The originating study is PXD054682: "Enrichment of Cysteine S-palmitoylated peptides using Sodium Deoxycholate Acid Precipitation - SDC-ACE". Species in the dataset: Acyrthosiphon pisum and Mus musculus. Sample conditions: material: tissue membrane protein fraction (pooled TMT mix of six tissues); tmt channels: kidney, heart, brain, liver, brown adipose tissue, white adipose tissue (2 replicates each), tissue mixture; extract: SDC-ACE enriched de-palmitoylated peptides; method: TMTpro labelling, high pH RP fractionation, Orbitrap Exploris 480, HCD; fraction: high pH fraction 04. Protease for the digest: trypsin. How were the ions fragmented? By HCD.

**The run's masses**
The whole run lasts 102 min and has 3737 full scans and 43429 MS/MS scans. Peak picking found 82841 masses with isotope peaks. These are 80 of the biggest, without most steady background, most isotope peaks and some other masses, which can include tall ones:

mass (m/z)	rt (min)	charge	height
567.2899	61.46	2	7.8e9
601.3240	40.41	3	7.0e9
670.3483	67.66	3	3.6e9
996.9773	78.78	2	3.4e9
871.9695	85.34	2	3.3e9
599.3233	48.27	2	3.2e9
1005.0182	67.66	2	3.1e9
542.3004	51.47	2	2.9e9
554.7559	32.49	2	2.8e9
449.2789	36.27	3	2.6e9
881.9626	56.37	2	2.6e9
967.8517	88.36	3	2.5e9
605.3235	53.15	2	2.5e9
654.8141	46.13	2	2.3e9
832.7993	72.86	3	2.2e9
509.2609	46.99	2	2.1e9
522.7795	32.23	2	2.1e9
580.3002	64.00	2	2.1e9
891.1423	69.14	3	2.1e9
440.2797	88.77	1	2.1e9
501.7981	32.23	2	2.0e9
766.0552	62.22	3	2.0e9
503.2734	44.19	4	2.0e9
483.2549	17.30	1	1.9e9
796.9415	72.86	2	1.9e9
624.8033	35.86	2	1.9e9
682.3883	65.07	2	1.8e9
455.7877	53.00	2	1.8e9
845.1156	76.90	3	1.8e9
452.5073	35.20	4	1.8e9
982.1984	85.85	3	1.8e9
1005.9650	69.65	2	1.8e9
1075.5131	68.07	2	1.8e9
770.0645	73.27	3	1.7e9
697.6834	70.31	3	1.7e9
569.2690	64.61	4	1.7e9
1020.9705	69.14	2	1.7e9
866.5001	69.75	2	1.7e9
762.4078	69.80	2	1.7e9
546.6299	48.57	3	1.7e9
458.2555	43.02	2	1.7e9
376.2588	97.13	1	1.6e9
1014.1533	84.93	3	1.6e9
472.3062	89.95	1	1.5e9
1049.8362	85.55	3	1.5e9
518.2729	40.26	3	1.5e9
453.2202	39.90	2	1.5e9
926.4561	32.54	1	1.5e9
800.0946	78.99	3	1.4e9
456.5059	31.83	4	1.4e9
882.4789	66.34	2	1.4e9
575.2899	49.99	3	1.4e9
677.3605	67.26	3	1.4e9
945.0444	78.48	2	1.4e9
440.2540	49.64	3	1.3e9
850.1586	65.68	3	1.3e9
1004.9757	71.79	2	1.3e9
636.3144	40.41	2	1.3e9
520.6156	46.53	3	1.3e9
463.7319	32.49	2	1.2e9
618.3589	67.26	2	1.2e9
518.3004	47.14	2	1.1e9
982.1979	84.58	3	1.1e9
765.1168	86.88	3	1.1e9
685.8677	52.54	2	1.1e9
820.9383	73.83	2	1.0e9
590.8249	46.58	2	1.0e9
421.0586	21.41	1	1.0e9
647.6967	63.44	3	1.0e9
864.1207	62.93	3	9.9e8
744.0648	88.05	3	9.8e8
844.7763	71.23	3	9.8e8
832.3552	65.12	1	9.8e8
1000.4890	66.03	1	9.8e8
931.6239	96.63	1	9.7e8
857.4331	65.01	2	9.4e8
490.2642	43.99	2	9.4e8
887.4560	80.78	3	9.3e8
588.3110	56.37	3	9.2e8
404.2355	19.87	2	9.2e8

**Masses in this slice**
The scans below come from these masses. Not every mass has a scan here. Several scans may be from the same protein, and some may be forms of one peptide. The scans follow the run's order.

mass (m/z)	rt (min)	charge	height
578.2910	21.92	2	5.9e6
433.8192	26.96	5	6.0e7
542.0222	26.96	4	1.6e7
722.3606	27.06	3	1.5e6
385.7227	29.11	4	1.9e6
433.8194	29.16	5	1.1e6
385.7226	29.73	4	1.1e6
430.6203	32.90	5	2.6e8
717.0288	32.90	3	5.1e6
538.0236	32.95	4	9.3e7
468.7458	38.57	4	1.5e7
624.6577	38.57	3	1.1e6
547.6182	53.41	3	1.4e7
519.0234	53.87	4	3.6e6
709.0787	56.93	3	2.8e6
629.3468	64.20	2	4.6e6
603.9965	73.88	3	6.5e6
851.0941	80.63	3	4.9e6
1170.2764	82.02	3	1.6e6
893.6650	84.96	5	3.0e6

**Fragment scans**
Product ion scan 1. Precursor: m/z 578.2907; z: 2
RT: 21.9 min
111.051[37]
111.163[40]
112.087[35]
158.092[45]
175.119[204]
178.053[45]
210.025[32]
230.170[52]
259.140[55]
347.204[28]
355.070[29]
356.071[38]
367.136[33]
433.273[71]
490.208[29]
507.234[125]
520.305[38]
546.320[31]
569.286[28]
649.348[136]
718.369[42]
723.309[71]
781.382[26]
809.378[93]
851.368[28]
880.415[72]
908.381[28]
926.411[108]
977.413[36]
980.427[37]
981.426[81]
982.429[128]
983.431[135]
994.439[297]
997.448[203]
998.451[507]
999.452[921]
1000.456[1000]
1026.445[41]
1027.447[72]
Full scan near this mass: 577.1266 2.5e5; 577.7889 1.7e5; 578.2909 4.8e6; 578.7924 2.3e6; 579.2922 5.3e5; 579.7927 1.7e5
Labelled peaks: immonium R-NH3 112.087; y1-NH3+ 158.092; y1+ 175.119; y2-NH3+ 259.140; y3+ 347.204; b1+ 433.273; y4-NH3+ 490.208; y4+ 507.234; b2+ 520.305; p-H2O++ 569.286; b3+ 649.348; y6+ 723.309; a4+ 781.382; b4+ 809.378; b5+ 880.415
Candidate sequences:
1. (+304.21)-QSEC(+57.02)ATR [99%]
Source protein: Trafficking protein particle complex subunit 11 (Trappc11, B2RXC1)

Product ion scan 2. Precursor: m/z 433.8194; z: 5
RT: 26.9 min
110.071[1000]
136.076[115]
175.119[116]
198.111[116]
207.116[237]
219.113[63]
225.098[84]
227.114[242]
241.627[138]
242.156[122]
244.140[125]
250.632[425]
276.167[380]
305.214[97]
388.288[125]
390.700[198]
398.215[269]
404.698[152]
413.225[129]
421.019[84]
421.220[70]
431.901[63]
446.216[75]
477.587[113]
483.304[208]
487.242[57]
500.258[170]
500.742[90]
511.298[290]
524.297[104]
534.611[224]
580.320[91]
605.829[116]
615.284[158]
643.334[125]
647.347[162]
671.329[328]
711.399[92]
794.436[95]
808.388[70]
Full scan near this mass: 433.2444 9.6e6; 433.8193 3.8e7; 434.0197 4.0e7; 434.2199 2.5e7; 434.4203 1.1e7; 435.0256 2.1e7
Labelled peaks: immonium H 110.071; immonium Y 136.076; y1+ 175.119; y3-H2O++ 198.111; y3++ 207.116; int(SH) 225.098; b2-NH3+ 227.114; y4-H2O++ 241.627; b2+ 244.140; y4++ 250.632; y2+ 276.167; intact tag 305.214; b4+ 398.215; b7++ 404.698; y3+ 413.225; p-CH4SO^5 421.019; p-CH4SO^5 13C 421.220; a5+ 483.304; y4+ 500.258; b5+ 511.298; y6++ 524.297; y7++ 605.829; y5+ 615.284; a6+ 643.334; b6+ 671.329; int(YK(+304.21)D) 711.399; b7+ 808.388
Candidate sequences:
1. SRPGLC(+57.02)HM(+15.99)YK(+304.21)DSHTR [99%]
Source protein: Isoform 4 of Myelin basic protein (Mbp, P04370-4)

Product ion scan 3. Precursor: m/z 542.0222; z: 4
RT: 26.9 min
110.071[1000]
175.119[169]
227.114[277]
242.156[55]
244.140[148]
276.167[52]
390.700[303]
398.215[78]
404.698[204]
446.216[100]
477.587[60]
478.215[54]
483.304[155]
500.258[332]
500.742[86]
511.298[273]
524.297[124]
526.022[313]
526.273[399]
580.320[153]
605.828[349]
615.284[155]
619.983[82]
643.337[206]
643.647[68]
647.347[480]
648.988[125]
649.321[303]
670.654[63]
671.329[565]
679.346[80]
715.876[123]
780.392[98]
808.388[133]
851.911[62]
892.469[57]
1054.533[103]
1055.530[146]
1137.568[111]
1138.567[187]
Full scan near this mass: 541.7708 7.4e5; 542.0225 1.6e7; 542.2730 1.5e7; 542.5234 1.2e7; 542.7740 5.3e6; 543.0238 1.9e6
Same neutral mass as scan 2, in a different charge state and at about the same time. Recurring here: that scan's b7+, b7++, y1+, y2+, y4+, y5+, y6++ and y7++.
Labelled peaks: immonium H 110.071; y1+ 175.119; b2-NH3+ 227.114; b2+ 244.140; y2+ 276.167; b4+ 398.215; b7++ 404.698; b8++ 478.215; a5+ 483.304; y4+ 500.258; b5+ 511.298; y6++ 524.297; p-CH4SO++++ 526.022; p-CH4SO++++ 13C 526.273; y7++ 605.828; y5+ 615.284; a6+ 643.337; y8-CH4SO++ 647.347; b6+ 671.329; y8++ 679.346; a7+ 780.392; b7+ 808.388
Candidate sequences:
1. SRPGLC(+57.02)HM(+15.99)YK(+304.21)DSHTR [99%]
Source protein: Isoform 4 of Myelin basic protein (Mbp, P04370-4)

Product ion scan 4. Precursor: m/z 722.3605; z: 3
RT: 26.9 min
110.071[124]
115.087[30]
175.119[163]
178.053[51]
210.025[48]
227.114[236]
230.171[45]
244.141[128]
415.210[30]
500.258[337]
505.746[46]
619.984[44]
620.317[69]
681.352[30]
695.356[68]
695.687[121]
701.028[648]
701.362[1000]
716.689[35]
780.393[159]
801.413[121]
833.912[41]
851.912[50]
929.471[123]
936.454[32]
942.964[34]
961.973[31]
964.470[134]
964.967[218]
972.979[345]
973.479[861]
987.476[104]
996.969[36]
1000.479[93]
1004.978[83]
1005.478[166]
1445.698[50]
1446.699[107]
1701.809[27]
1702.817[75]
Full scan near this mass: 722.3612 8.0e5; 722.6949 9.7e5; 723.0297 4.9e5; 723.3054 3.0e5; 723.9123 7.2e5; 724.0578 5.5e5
Labelled peaks: immonium H 110.071; y1+ 175.119; b2-NH3+ 227.114; b2+ 244.141; y4+ 500.258; p-CH4SO+++ 701.028; p-CH4SO+++ 13C 701.362; p-NH3+++ 716.689; b13-H2O++ 936.454; b14-NH3++ 987.476
Candidate sequences:
1. SRPGLC(+57.02)HM(+15.99)YK(+304.21)DSHTR [30%]
2. SRP(+15.99)GLC(+57.02)HMYK(+304.21)DSHTR [25%]
The doubt is over which residue is modified.
Source protein: Isoform 4 of Myelin basic protein (Mbp, P04370-4), if the peptide is right

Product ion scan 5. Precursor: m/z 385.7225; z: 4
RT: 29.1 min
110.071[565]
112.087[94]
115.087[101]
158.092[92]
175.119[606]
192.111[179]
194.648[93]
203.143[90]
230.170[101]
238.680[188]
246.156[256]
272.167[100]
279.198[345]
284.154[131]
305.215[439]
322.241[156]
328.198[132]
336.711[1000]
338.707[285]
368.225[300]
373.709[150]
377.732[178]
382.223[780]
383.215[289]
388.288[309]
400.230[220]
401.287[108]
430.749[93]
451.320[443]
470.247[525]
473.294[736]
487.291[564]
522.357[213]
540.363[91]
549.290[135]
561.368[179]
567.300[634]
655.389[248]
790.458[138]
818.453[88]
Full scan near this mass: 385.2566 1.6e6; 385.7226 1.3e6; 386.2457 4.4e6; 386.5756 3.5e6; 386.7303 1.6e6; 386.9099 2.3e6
Labelled peaks: immonium H 110.071; immonium R-NH3 112.087; y1-NH3+ 158.092; y1+ 175.119; y3++ 192.111; y2+ 246.156; y5++ 284.154; intact tag 305.215; b3++ 338.707; b4-NH3++ 373.709; b4++ 382.223; y3+ 383.215; b5++ 430.749; y4+ 470.247; b6++ 487.291; y5-H2O+ 549.290; y5+ 567.300
Candidate sequences:
1. (+304.21)-QSRSPLPSHAR [99%]
Source protein: Isoform 4 of Myelin basic protein (Mbp, P04370-4)

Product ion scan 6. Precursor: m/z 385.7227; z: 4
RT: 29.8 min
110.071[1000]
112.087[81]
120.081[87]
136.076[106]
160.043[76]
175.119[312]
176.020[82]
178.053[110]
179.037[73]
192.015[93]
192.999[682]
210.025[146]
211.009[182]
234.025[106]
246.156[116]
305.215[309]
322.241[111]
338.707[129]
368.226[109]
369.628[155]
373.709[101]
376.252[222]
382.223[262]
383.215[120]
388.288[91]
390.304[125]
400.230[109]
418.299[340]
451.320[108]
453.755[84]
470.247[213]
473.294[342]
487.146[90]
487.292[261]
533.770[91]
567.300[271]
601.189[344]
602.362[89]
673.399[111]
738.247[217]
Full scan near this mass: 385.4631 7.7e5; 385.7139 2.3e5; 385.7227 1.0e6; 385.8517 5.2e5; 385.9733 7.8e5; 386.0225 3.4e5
Same precursor as scan 5. The peaks in common include that scan's b3++, b4++, b6++, y1+, y2+, y3+, y4+ and y5+.
Labelled peaks: immonium H 110.071; immonium R-NH3 112.087; y1+ 175.119; y2+ 246.156; intact tag 305.215; b3++ 338.707; b4-NH3++ 373.709; b4++ 382.223; y3+ 383.215; y4+ 470.247; b6++ 487.292; y5+ 567.300
Candidate sequences:
1. (+304.21)-QSRSPLPSHAR [99%]
Source protein: Isoform 4 of Myelin basic protein (Mbp, P04370-4)

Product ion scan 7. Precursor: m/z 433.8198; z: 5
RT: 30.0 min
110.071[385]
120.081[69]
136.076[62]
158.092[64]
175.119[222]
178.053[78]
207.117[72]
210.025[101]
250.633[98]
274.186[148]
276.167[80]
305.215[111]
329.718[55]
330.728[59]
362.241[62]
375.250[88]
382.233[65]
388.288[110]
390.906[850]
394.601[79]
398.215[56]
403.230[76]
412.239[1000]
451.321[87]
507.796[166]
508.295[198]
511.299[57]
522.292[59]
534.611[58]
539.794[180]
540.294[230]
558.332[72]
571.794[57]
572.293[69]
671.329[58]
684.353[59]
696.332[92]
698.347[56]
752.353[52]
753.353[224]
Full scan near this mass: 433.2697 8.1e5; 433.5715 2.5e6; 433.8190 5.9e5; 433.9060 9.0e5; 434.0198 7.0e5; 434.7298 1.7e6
Same precursor as scan 2, but 3 min later. The peaks in common include that scan's b4+, b5+, b6+, y1+, y2+, y3++ and y4++.
Labelled peaks: immonium H 110.071; immonium Y 136.076; y1-NH3+ 158.092; y1+ 175.119; y3++ 207.117; y4++ 250.633; y2+ 276.167; intact tag 305.215; b4+ 398.215; b5+ 511.299; b6+ 671.329
Candidate sequences:
1. SRPGLC(+57.02)HM(+15.99)YK(+304.21)DSHTR [98%]
Source protein: Isoform 4 of Myelin basic protein (Mbp, P04370-4)

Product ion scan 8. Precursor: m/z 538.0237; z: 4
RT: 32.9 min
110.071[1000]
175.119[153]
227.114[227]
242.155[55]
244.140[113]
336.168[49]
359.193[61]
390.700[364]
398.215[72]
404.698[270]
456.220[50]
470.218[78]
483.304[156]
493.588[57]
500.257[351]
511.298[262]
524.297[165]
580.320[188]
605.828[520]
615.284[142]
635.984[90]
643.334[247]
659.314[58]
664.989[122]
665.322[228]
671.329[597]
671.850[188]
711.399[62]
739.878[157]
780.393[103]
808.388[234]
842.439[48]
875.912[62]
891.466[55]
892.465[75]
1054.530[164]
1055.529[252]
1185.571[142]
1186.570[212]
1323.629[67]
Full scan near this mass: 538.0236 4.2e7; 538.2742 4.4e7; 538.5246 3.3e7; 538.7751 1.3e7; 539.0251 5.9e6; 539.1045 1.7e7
Compared with scan 3, the neutral mass is about 15.99 Da lighter. The peaks in common include that scan's b6+, b7+, b7++, y1+, y4+, y5+, y6++ and y7++. Moved by the same mass, divided by the ion's charge: that scan's b8++ to 470.218.
Labelled peaks: immonium H 110.071; y1+ 175.119; b2-NH3+ 227.114; b2+ 244.140; b6++ 336.168; b4+ 398.215; b7++ 404.698; b8++ 470.218; a5+ 483.304; y9+++ 493.588; y4+ 500.257; b5+ 511.298; y6++ 524.297; y7++ 605.828; y5+ 615.284; y13+++ 635.984; a6+ 643.334; b6+ 671.329; int(YK(+304.21)D) 711.399; y9++ 739.878; a7+ 780.393; b7+ 808.388; int(MYK(+304.21)D) 842.439
Candidate sequences:
1. SRPGLC(+57.02)HMYK(+304.21)DSHTR [99%]
Source protein: Isoform 4 of Myelin basic protein (Mbp, P04370-4)

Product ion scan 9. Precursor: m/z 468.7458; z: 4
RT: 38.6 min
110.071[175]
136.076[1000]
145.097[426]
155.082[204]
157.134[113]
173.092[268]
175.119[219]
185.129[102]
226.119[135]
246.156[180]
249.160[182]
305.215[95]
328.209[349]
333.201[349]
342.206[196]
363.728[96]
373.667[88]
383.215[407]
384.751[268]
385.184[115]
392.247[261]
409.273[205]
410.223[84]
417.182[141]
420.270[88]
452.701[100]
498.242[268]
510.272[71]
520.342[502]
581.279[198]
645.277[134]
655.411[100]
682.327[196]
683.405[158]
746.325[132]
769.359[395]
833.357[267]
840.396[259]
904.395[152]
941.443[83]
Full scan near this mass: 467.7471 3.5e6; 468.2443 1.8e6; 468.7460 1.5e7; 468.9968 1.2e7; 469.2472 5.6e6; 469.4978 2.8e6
Labelled peaks: immonium H 110.071; immonium Y 136.076; int(AT-CO) 145.097; int(AT-H2O) 155.082; int(LA-CO) 157.134; int(AT) 173.092; y1+ 175.119; int(LA) 185.129; y2+ 246.156; intact tag 305.215; b3-H2O++ 333.201; b3++ 342.206; y6++ 373.667; y3+ 383.215; y7-CH4SO++ 385.184; y7++ 417.182; y8++ 452.701; y4+ 498.242; b2+ 520.342; y5-CH4SO+ 581.279; y5+ 645.277; a3+ 655.411; y6-CH4SO+ 682.327; b3+ 683.405; y6+ 746.325; y7-CH4SO+ 769.359; y7+ 833.357; y8-CH4SO+ 840.396; y8+ 904.395; y9-CH4SO+ 941.443
Candidate sequences:
1. SK(+304.21)YLATASTM(+15.99)DHAR [99%]
Source protein: Isoform 4 of Myelin basic protein (Mbp, P04370-4) (or a close relative)

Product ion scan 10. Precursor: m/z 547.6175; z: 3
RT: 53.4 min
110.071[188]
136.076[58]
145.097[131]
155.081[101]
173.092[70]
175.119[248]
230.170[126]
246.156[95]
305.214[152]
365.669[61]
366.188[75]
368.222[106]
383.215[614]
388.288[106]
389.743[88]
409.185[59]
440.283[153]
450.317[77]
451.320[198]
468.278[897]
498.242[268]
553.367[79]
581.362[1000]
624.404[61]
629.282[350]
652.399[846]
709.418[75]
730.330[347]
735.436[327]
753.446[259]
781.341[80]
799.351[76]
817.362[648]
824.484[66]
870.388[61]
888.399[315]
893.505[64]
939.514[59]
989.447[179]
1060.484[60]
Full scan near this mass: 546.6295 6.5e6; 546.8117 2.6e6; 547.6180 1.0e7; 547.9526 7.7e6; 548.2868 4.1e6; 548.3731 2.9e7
Compared with scan 9, this peptide measures about 231.12 Da lighter. The peaks in common include scan 9's y1+, y2+, y3+ and y4+.
Labelled peaks: immonium H 110.071; immonium Y 136.076; int(AT-CO) 145.097; int(AT-H2O) 155.081; int(AT) 173.092; y1+ 175.119; y2+ 246.156; intact tag 305.214; y6++ 365.669; y3-NH3+ 366.188; y3+ 383.215; y7++ 409.185; a1+ 440.283; b1+ 468.278; y4+ 498.242; a2+ 553.367; b2+ 581.362; a3+ 624.404; y5+ 629.282; b3+ 652.399; y6+ 730.330; b4-H2O+ 735.436; b4+ 753.446; y7-H2O+ 799.351; y7+ 817.362; b5+ 824.484; y8-H2O+ 870.388; y8+ 888.399; b6-H2O+ 893.505; y9+ 989.447; y10+ 1060.484
Candidate sequences:
1. (+304.21)-YLATASTMDHAR [99%]
Source protein: Isoform 4 of Myelin basic protein (Mbp, P04370-4) (or a close relative)

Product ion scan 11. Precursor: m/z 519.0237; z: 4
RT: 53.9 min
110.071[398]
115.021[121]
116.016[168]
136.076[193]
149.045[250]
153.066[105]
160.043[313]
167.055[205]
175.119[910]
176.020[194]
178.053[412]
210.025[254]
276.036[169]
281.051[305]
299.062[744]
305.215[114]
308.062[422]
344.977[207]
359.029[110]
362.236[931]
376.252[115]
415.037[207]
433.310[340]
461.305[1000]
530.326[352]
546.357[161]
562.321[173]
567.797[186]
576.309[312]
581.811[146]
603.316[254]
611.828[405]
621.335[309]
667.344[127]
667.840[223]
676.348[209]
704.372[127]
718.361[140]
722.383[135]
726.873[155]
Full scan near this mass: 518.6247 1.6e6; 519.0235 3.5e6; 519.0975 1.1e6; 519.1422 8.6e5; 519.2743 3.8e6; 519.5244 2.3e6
Labelled peaks: immonium Y 136.076; y1+ 175.119; intact tag 305.215; b1+ 362.236; a2+ 433.310; b2+ 461.305; y9-NH3++ 567.797; y9++ 576.309; y10++ 611.828; b3+ 621.335; y11-H2O++ 667.344; y11-NH3++ 667.840; y11++ 676.348; b4-H2O+ 704.372; y12-NH3++ 718.361; b4+ 722.383; y12++ 726.873
Candidate sequences:
1. (+304.21)-GVC(+57.02)TEAGMYALRERR [95%]
Source protein: 26S proteasome regulatory subunit 8 (Psmc5, P62196)

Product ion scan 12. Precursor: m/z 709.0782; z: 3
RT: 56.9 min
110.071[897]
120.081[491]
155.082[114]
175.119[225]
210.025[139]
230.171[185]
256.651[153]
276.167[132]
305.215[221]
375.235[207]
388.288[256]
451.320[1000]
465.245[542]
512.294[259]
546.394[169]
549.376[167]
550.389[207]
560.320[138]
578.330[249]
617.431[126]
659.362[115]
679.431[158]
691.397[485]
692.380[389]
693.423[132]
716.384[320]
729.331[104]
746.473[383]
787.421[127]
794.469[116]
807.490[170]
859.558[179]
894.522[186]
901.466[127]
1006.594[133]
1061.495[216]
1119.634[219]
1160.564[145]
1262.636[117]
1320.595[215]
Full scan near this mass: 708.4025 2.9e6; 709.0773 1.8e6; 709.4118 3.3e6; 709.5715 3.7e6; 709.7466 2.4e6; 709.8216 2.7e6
Labelled peaks: intact tag 305.215; y1+ 451.320; b2+ 546.394; y2+ 550.389; y9++ 560.320; b3+ 617.431; y3+ 679.431; b4+ 746.473; y5+ 807.490; b5+ 859.558; y6+ 894.522; b6+ 1006.594; y9+ 1119.634
Candidate sequences:
1. K(+304.21)IAELM(+15.99)PGASGAEVK(+304.21) [98%]
Source protein: 26S proteasome regulatory subunit 8 (Psmc5, P62196)

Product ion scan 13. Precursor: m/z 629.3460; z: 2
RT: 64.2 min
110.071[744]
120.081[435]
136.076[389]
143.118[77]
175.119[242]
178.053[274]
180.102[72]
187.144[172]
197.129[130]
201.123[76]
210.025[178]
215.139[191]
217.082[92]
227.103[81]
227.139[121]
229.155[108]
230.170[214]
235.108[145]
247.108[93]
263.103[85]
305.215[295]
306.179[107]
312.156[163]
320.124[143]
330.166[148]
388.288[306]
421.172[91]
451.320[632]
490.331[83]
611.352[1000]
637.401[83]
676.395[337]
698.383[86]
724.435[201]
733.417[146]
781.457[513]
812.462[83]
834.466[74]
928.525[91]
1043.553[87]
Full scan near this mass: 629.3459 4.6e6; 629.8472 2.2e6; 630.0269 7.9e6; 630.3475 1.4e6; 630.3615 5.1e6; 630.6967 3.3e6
Labelled peaks: immonium F 120.081; a2+ 187.144; b2-H2O+ 197.129; b2+ 215.139; int(TD) 217.082; int(DF-CO) 235.108; int(DF) 263.103; intact tag 305.215; b3-H2O+ 312.156; int(DFG) 320.124; b3+ 330.166; int(TDFG) 421.172; y1+ 451.320; y2+ 611.352; y3+ 724.435; y4+ 781.457; y5+ 928.525; y6+ 1043.553
Candidate sequences:
1. LTDFGLC(+57.02)K(+304.21) [95%]
Source protein: RAC-beta serine/threonine-protein kinase (Akt2, Q60823) (or a close relative)

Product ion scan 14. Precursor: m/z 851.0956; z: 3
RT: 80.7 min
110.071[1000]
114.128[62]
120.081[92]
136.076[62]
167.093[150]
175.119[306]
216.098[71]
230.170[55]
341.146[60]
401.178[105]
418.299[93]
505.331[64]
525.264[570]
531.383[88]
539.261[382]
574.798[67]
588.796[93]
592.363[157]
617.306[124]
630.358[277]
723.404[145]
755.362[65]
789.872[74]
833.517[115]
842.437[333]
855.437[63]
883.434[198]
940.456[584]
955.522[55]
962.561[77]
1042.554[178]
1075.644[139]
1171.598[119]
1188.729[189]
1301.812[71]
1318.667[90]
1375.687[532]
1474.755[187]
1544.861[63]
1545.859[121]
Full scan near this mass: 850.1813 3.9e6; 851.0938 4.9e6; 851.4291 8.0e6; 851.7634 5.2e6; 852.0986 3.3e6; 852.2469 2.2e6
Labelled peaks: immonium H 110.071; immonium F 120.081; y1+ 175.119; int(PDQ) 341.146; b2+ 505.331; b7++ 539.261; b8++ 588.796; b3+ 592.363; b9++ 617.306; y5+ 630.358; b4+ 723.404; b11++ 755.362; b12-H2O++ 789.872; y7+ 842.437; a5+ 855.437; b5+ 883.434; b6+ 940.456; y8+ 955.522; y9+ 1042.554; y10+ 1171.598; y11+ 1318.667; y12+ 1375.687; y13+ 1474.755
Candidate sequences:
1. (+304.21)-SLSMC(+57.02)GHVGFESLPDQLVDR [98%]
Source protein: Septin-10 (Septin10, Q8C650)

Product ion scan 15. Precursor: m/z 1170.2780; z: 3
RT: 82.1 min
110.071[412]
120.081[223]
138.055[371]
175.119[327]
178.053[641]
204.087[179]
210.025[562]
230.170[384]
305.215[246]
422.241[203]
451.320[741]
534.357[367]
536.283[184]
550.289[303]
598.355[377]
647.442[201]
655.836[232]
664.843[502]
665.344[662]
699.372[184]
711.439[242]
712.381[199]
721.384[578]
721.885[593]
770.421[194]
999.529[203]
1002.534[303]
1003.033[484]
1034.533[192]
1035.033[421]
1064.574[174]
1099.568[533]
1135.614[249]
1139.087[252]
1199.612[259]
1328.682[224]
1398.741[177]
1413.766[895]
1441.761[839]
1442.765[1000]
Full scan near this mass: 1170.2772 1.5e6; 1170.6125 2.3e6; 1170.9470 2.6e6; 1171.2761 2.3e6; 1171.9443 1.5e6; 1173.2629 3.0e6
Labelled peaks: immonium F 120.081; intact tag 305.215; int(PPLN) 422.241; y1+ 451.320; y2-CH4SO+ 534.357; int(PPLNN) 536.283; b7++ 550.289; y2+ 598.355; y3-CH4SO+ 647.442; b9-H2O++ 655.836; b9++ 664.843; b9++ 13C 665.344; y3+ 711.439; b10-H2O++ 712.381; b10++ 721.384; b10++ 13C 721.885; y5+ 999.529; y15-CH4SO++ 1002.534; y15-CH4SO++ 13C 1003.033; y15++ 1034.533; y15++ 13C 1035.033; y6-CH4SO+ 1064.574; b7+ 1099.568; y7-CH4SO+ 1135.614; y7+ 1199.612; b9+ 1328.682; a10+ 1413.766; b10+ 1441.761; b10+ 13C 1442.765
Candidate sequences:
1. (+304.21)-ERPEAPDQTLPPLNNFSVAEC(+57.02)QLM(+15.99)K(+304.21) [90%]
Source protein: RAC-beta serine/threonine-protein kinase (Akt2, Q60823)

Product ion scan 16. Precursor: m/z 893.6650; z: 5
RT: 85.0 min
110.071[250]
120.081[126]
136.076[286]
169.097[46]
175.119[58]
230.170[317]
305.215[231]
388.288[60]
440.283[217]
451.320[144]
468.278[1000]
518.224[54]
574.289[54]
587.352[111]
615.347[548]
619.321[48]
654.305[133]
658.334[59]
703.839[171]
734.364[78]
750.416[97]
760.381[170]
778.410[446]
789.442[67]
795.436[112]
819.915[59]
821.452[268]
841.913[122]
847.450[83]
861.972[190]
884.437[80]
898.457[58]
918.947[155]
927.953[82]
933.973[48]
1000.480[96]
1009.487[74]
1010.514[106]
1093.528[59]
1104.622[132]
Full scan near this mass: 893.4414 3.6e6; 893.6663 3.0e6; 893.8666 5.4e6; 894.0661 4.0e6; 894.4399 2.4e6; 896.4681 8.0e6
Labelled peaks: immonium H 110.071; immonium Y 136.076; intact tag 305.215; y1+ 451.320; int(PVGDLH) 619.321; int(PGEQLE) 654.305; b12++ 819.915; y13++ 861.972; b13++ 884.437; b14-H2O++ 918.947; b14++ 927.953; b15-H2O++ 1000.480; b15++ 1009.487; b17++ 1093.528; y7+ 1104.622
Candidate sequences:
1. (+304.21)-THVTLHGAELC(+57.02)DESYPALLTDIPVGDLHPGEQLEK(+304.21) isolated at M+1 [60%]
Source protein: Trafficking protein particle complex subunit 11 (Trappc11, B2RXC1), if the peptide is right

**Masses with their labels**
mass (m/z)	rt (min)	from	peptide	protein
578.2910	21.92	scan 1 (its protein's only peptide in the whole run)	(+304.21)-QSEC(+57.02)ATR	Trappc11 (rests on one peptide)
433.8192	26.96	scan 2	SRPGLC(+57.02)HM(+15.99)YK(+304.21)DSHTR	Mbp
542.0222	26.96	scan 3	SRPGLC(+57.02)HM(+15.99)YK(+304.21)DSHTR	Mbp
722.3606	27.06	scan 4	SRPGLC(+57.02)HM(+15.99)YK(+304.21)DSHTR (only a guess)	Mbp, if the peptide is right
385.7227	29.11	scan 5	(+304.21)-QSRSPLPSHAR	Mbp
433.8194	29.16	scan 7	SRPGLC(+57.02)HM(+15.99)YK(+304.21)DSHTR	Mbp
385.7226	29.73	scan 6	(+304.21)-QSRSPLPSHAR	Mbp
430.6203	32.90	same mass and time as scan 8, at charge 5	SRPGLC(+57.02)HMYK(+304.21)DSHTR	Mbp
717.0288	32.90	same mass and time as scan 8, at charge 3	SRPGLC(+57.02)HMYK(+304.21)DSHTR	Mbp
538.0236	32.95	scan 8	SRPGLC(+57.02)HMYK(+304.21)DSHTR	Mbp
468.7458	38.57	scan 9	SK(+304.21)YLATASTM(+15.99)DHAR	Mbp (or a close relative)
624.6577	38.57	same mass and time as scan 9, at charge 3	SK(+304.21)YLATASTM(+15.99)DHAR	Mbp (or a close relative)
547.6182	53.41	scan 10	(+304.21)-YLATASTMDHAR	Mbp (or a close relative)
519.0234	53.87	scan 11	(+304.21)-GVC(+57.02)TEAGMYALRERR	Psmc5
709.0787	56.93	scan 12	K(+304.21)IAELM(+15.99)PGASGAEVK(+304.21)	Psmc5
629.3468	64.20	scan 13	LTDFGLC(+57.02)K(+304.21)	Akt2 (or a close relative)
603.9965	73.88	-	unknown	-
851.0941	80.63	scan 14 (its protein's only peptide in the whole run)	(+304.21)-SLSMC(+57.02)GHVGFESLPDQLVDR	Septin10 (rests on one peptide)
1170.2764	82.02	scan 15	(+304.21)-ERPEAPDQTLPPLNNFSVAEC(+57.02)QLM(+15.99)K(+304.21)	Akt2
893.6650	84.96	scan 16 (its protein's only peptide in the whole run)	(+304.21)-THVTLHGAELC(+57.02)DESYPALLTDIPVGDLHPGEQLEK(+304.21) isolated at M+1 (uncertain)	Trappc11, if the peptide is right (rests on one peptide)

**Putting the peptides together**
- Scans 2, 3, 5, 6, 7, 8, 9 and 10: 4 peptides of Isoform 4 of Myelin basic protein (Mbp, P04370-4). These scans cover residues 11-24 and 63-88 of its 195 residues. 2 of the peptides could also come from a close relative. Scan 4 may belong here too.
- Scans 11 and 12: 2 peptides of 26S proteasome regulatory subunit 8 (Psmc5, P62196). These scans cover residues 346-375 of its 406 residues.
- Scans 13 and 15: 2 peptides of RAC-beta serine/threonine-protein kinase (Akt2, Q60823). These scans cover residues 40-64 and 291-298 of its 481 residues. 1 of the peptides could also come from a close relative.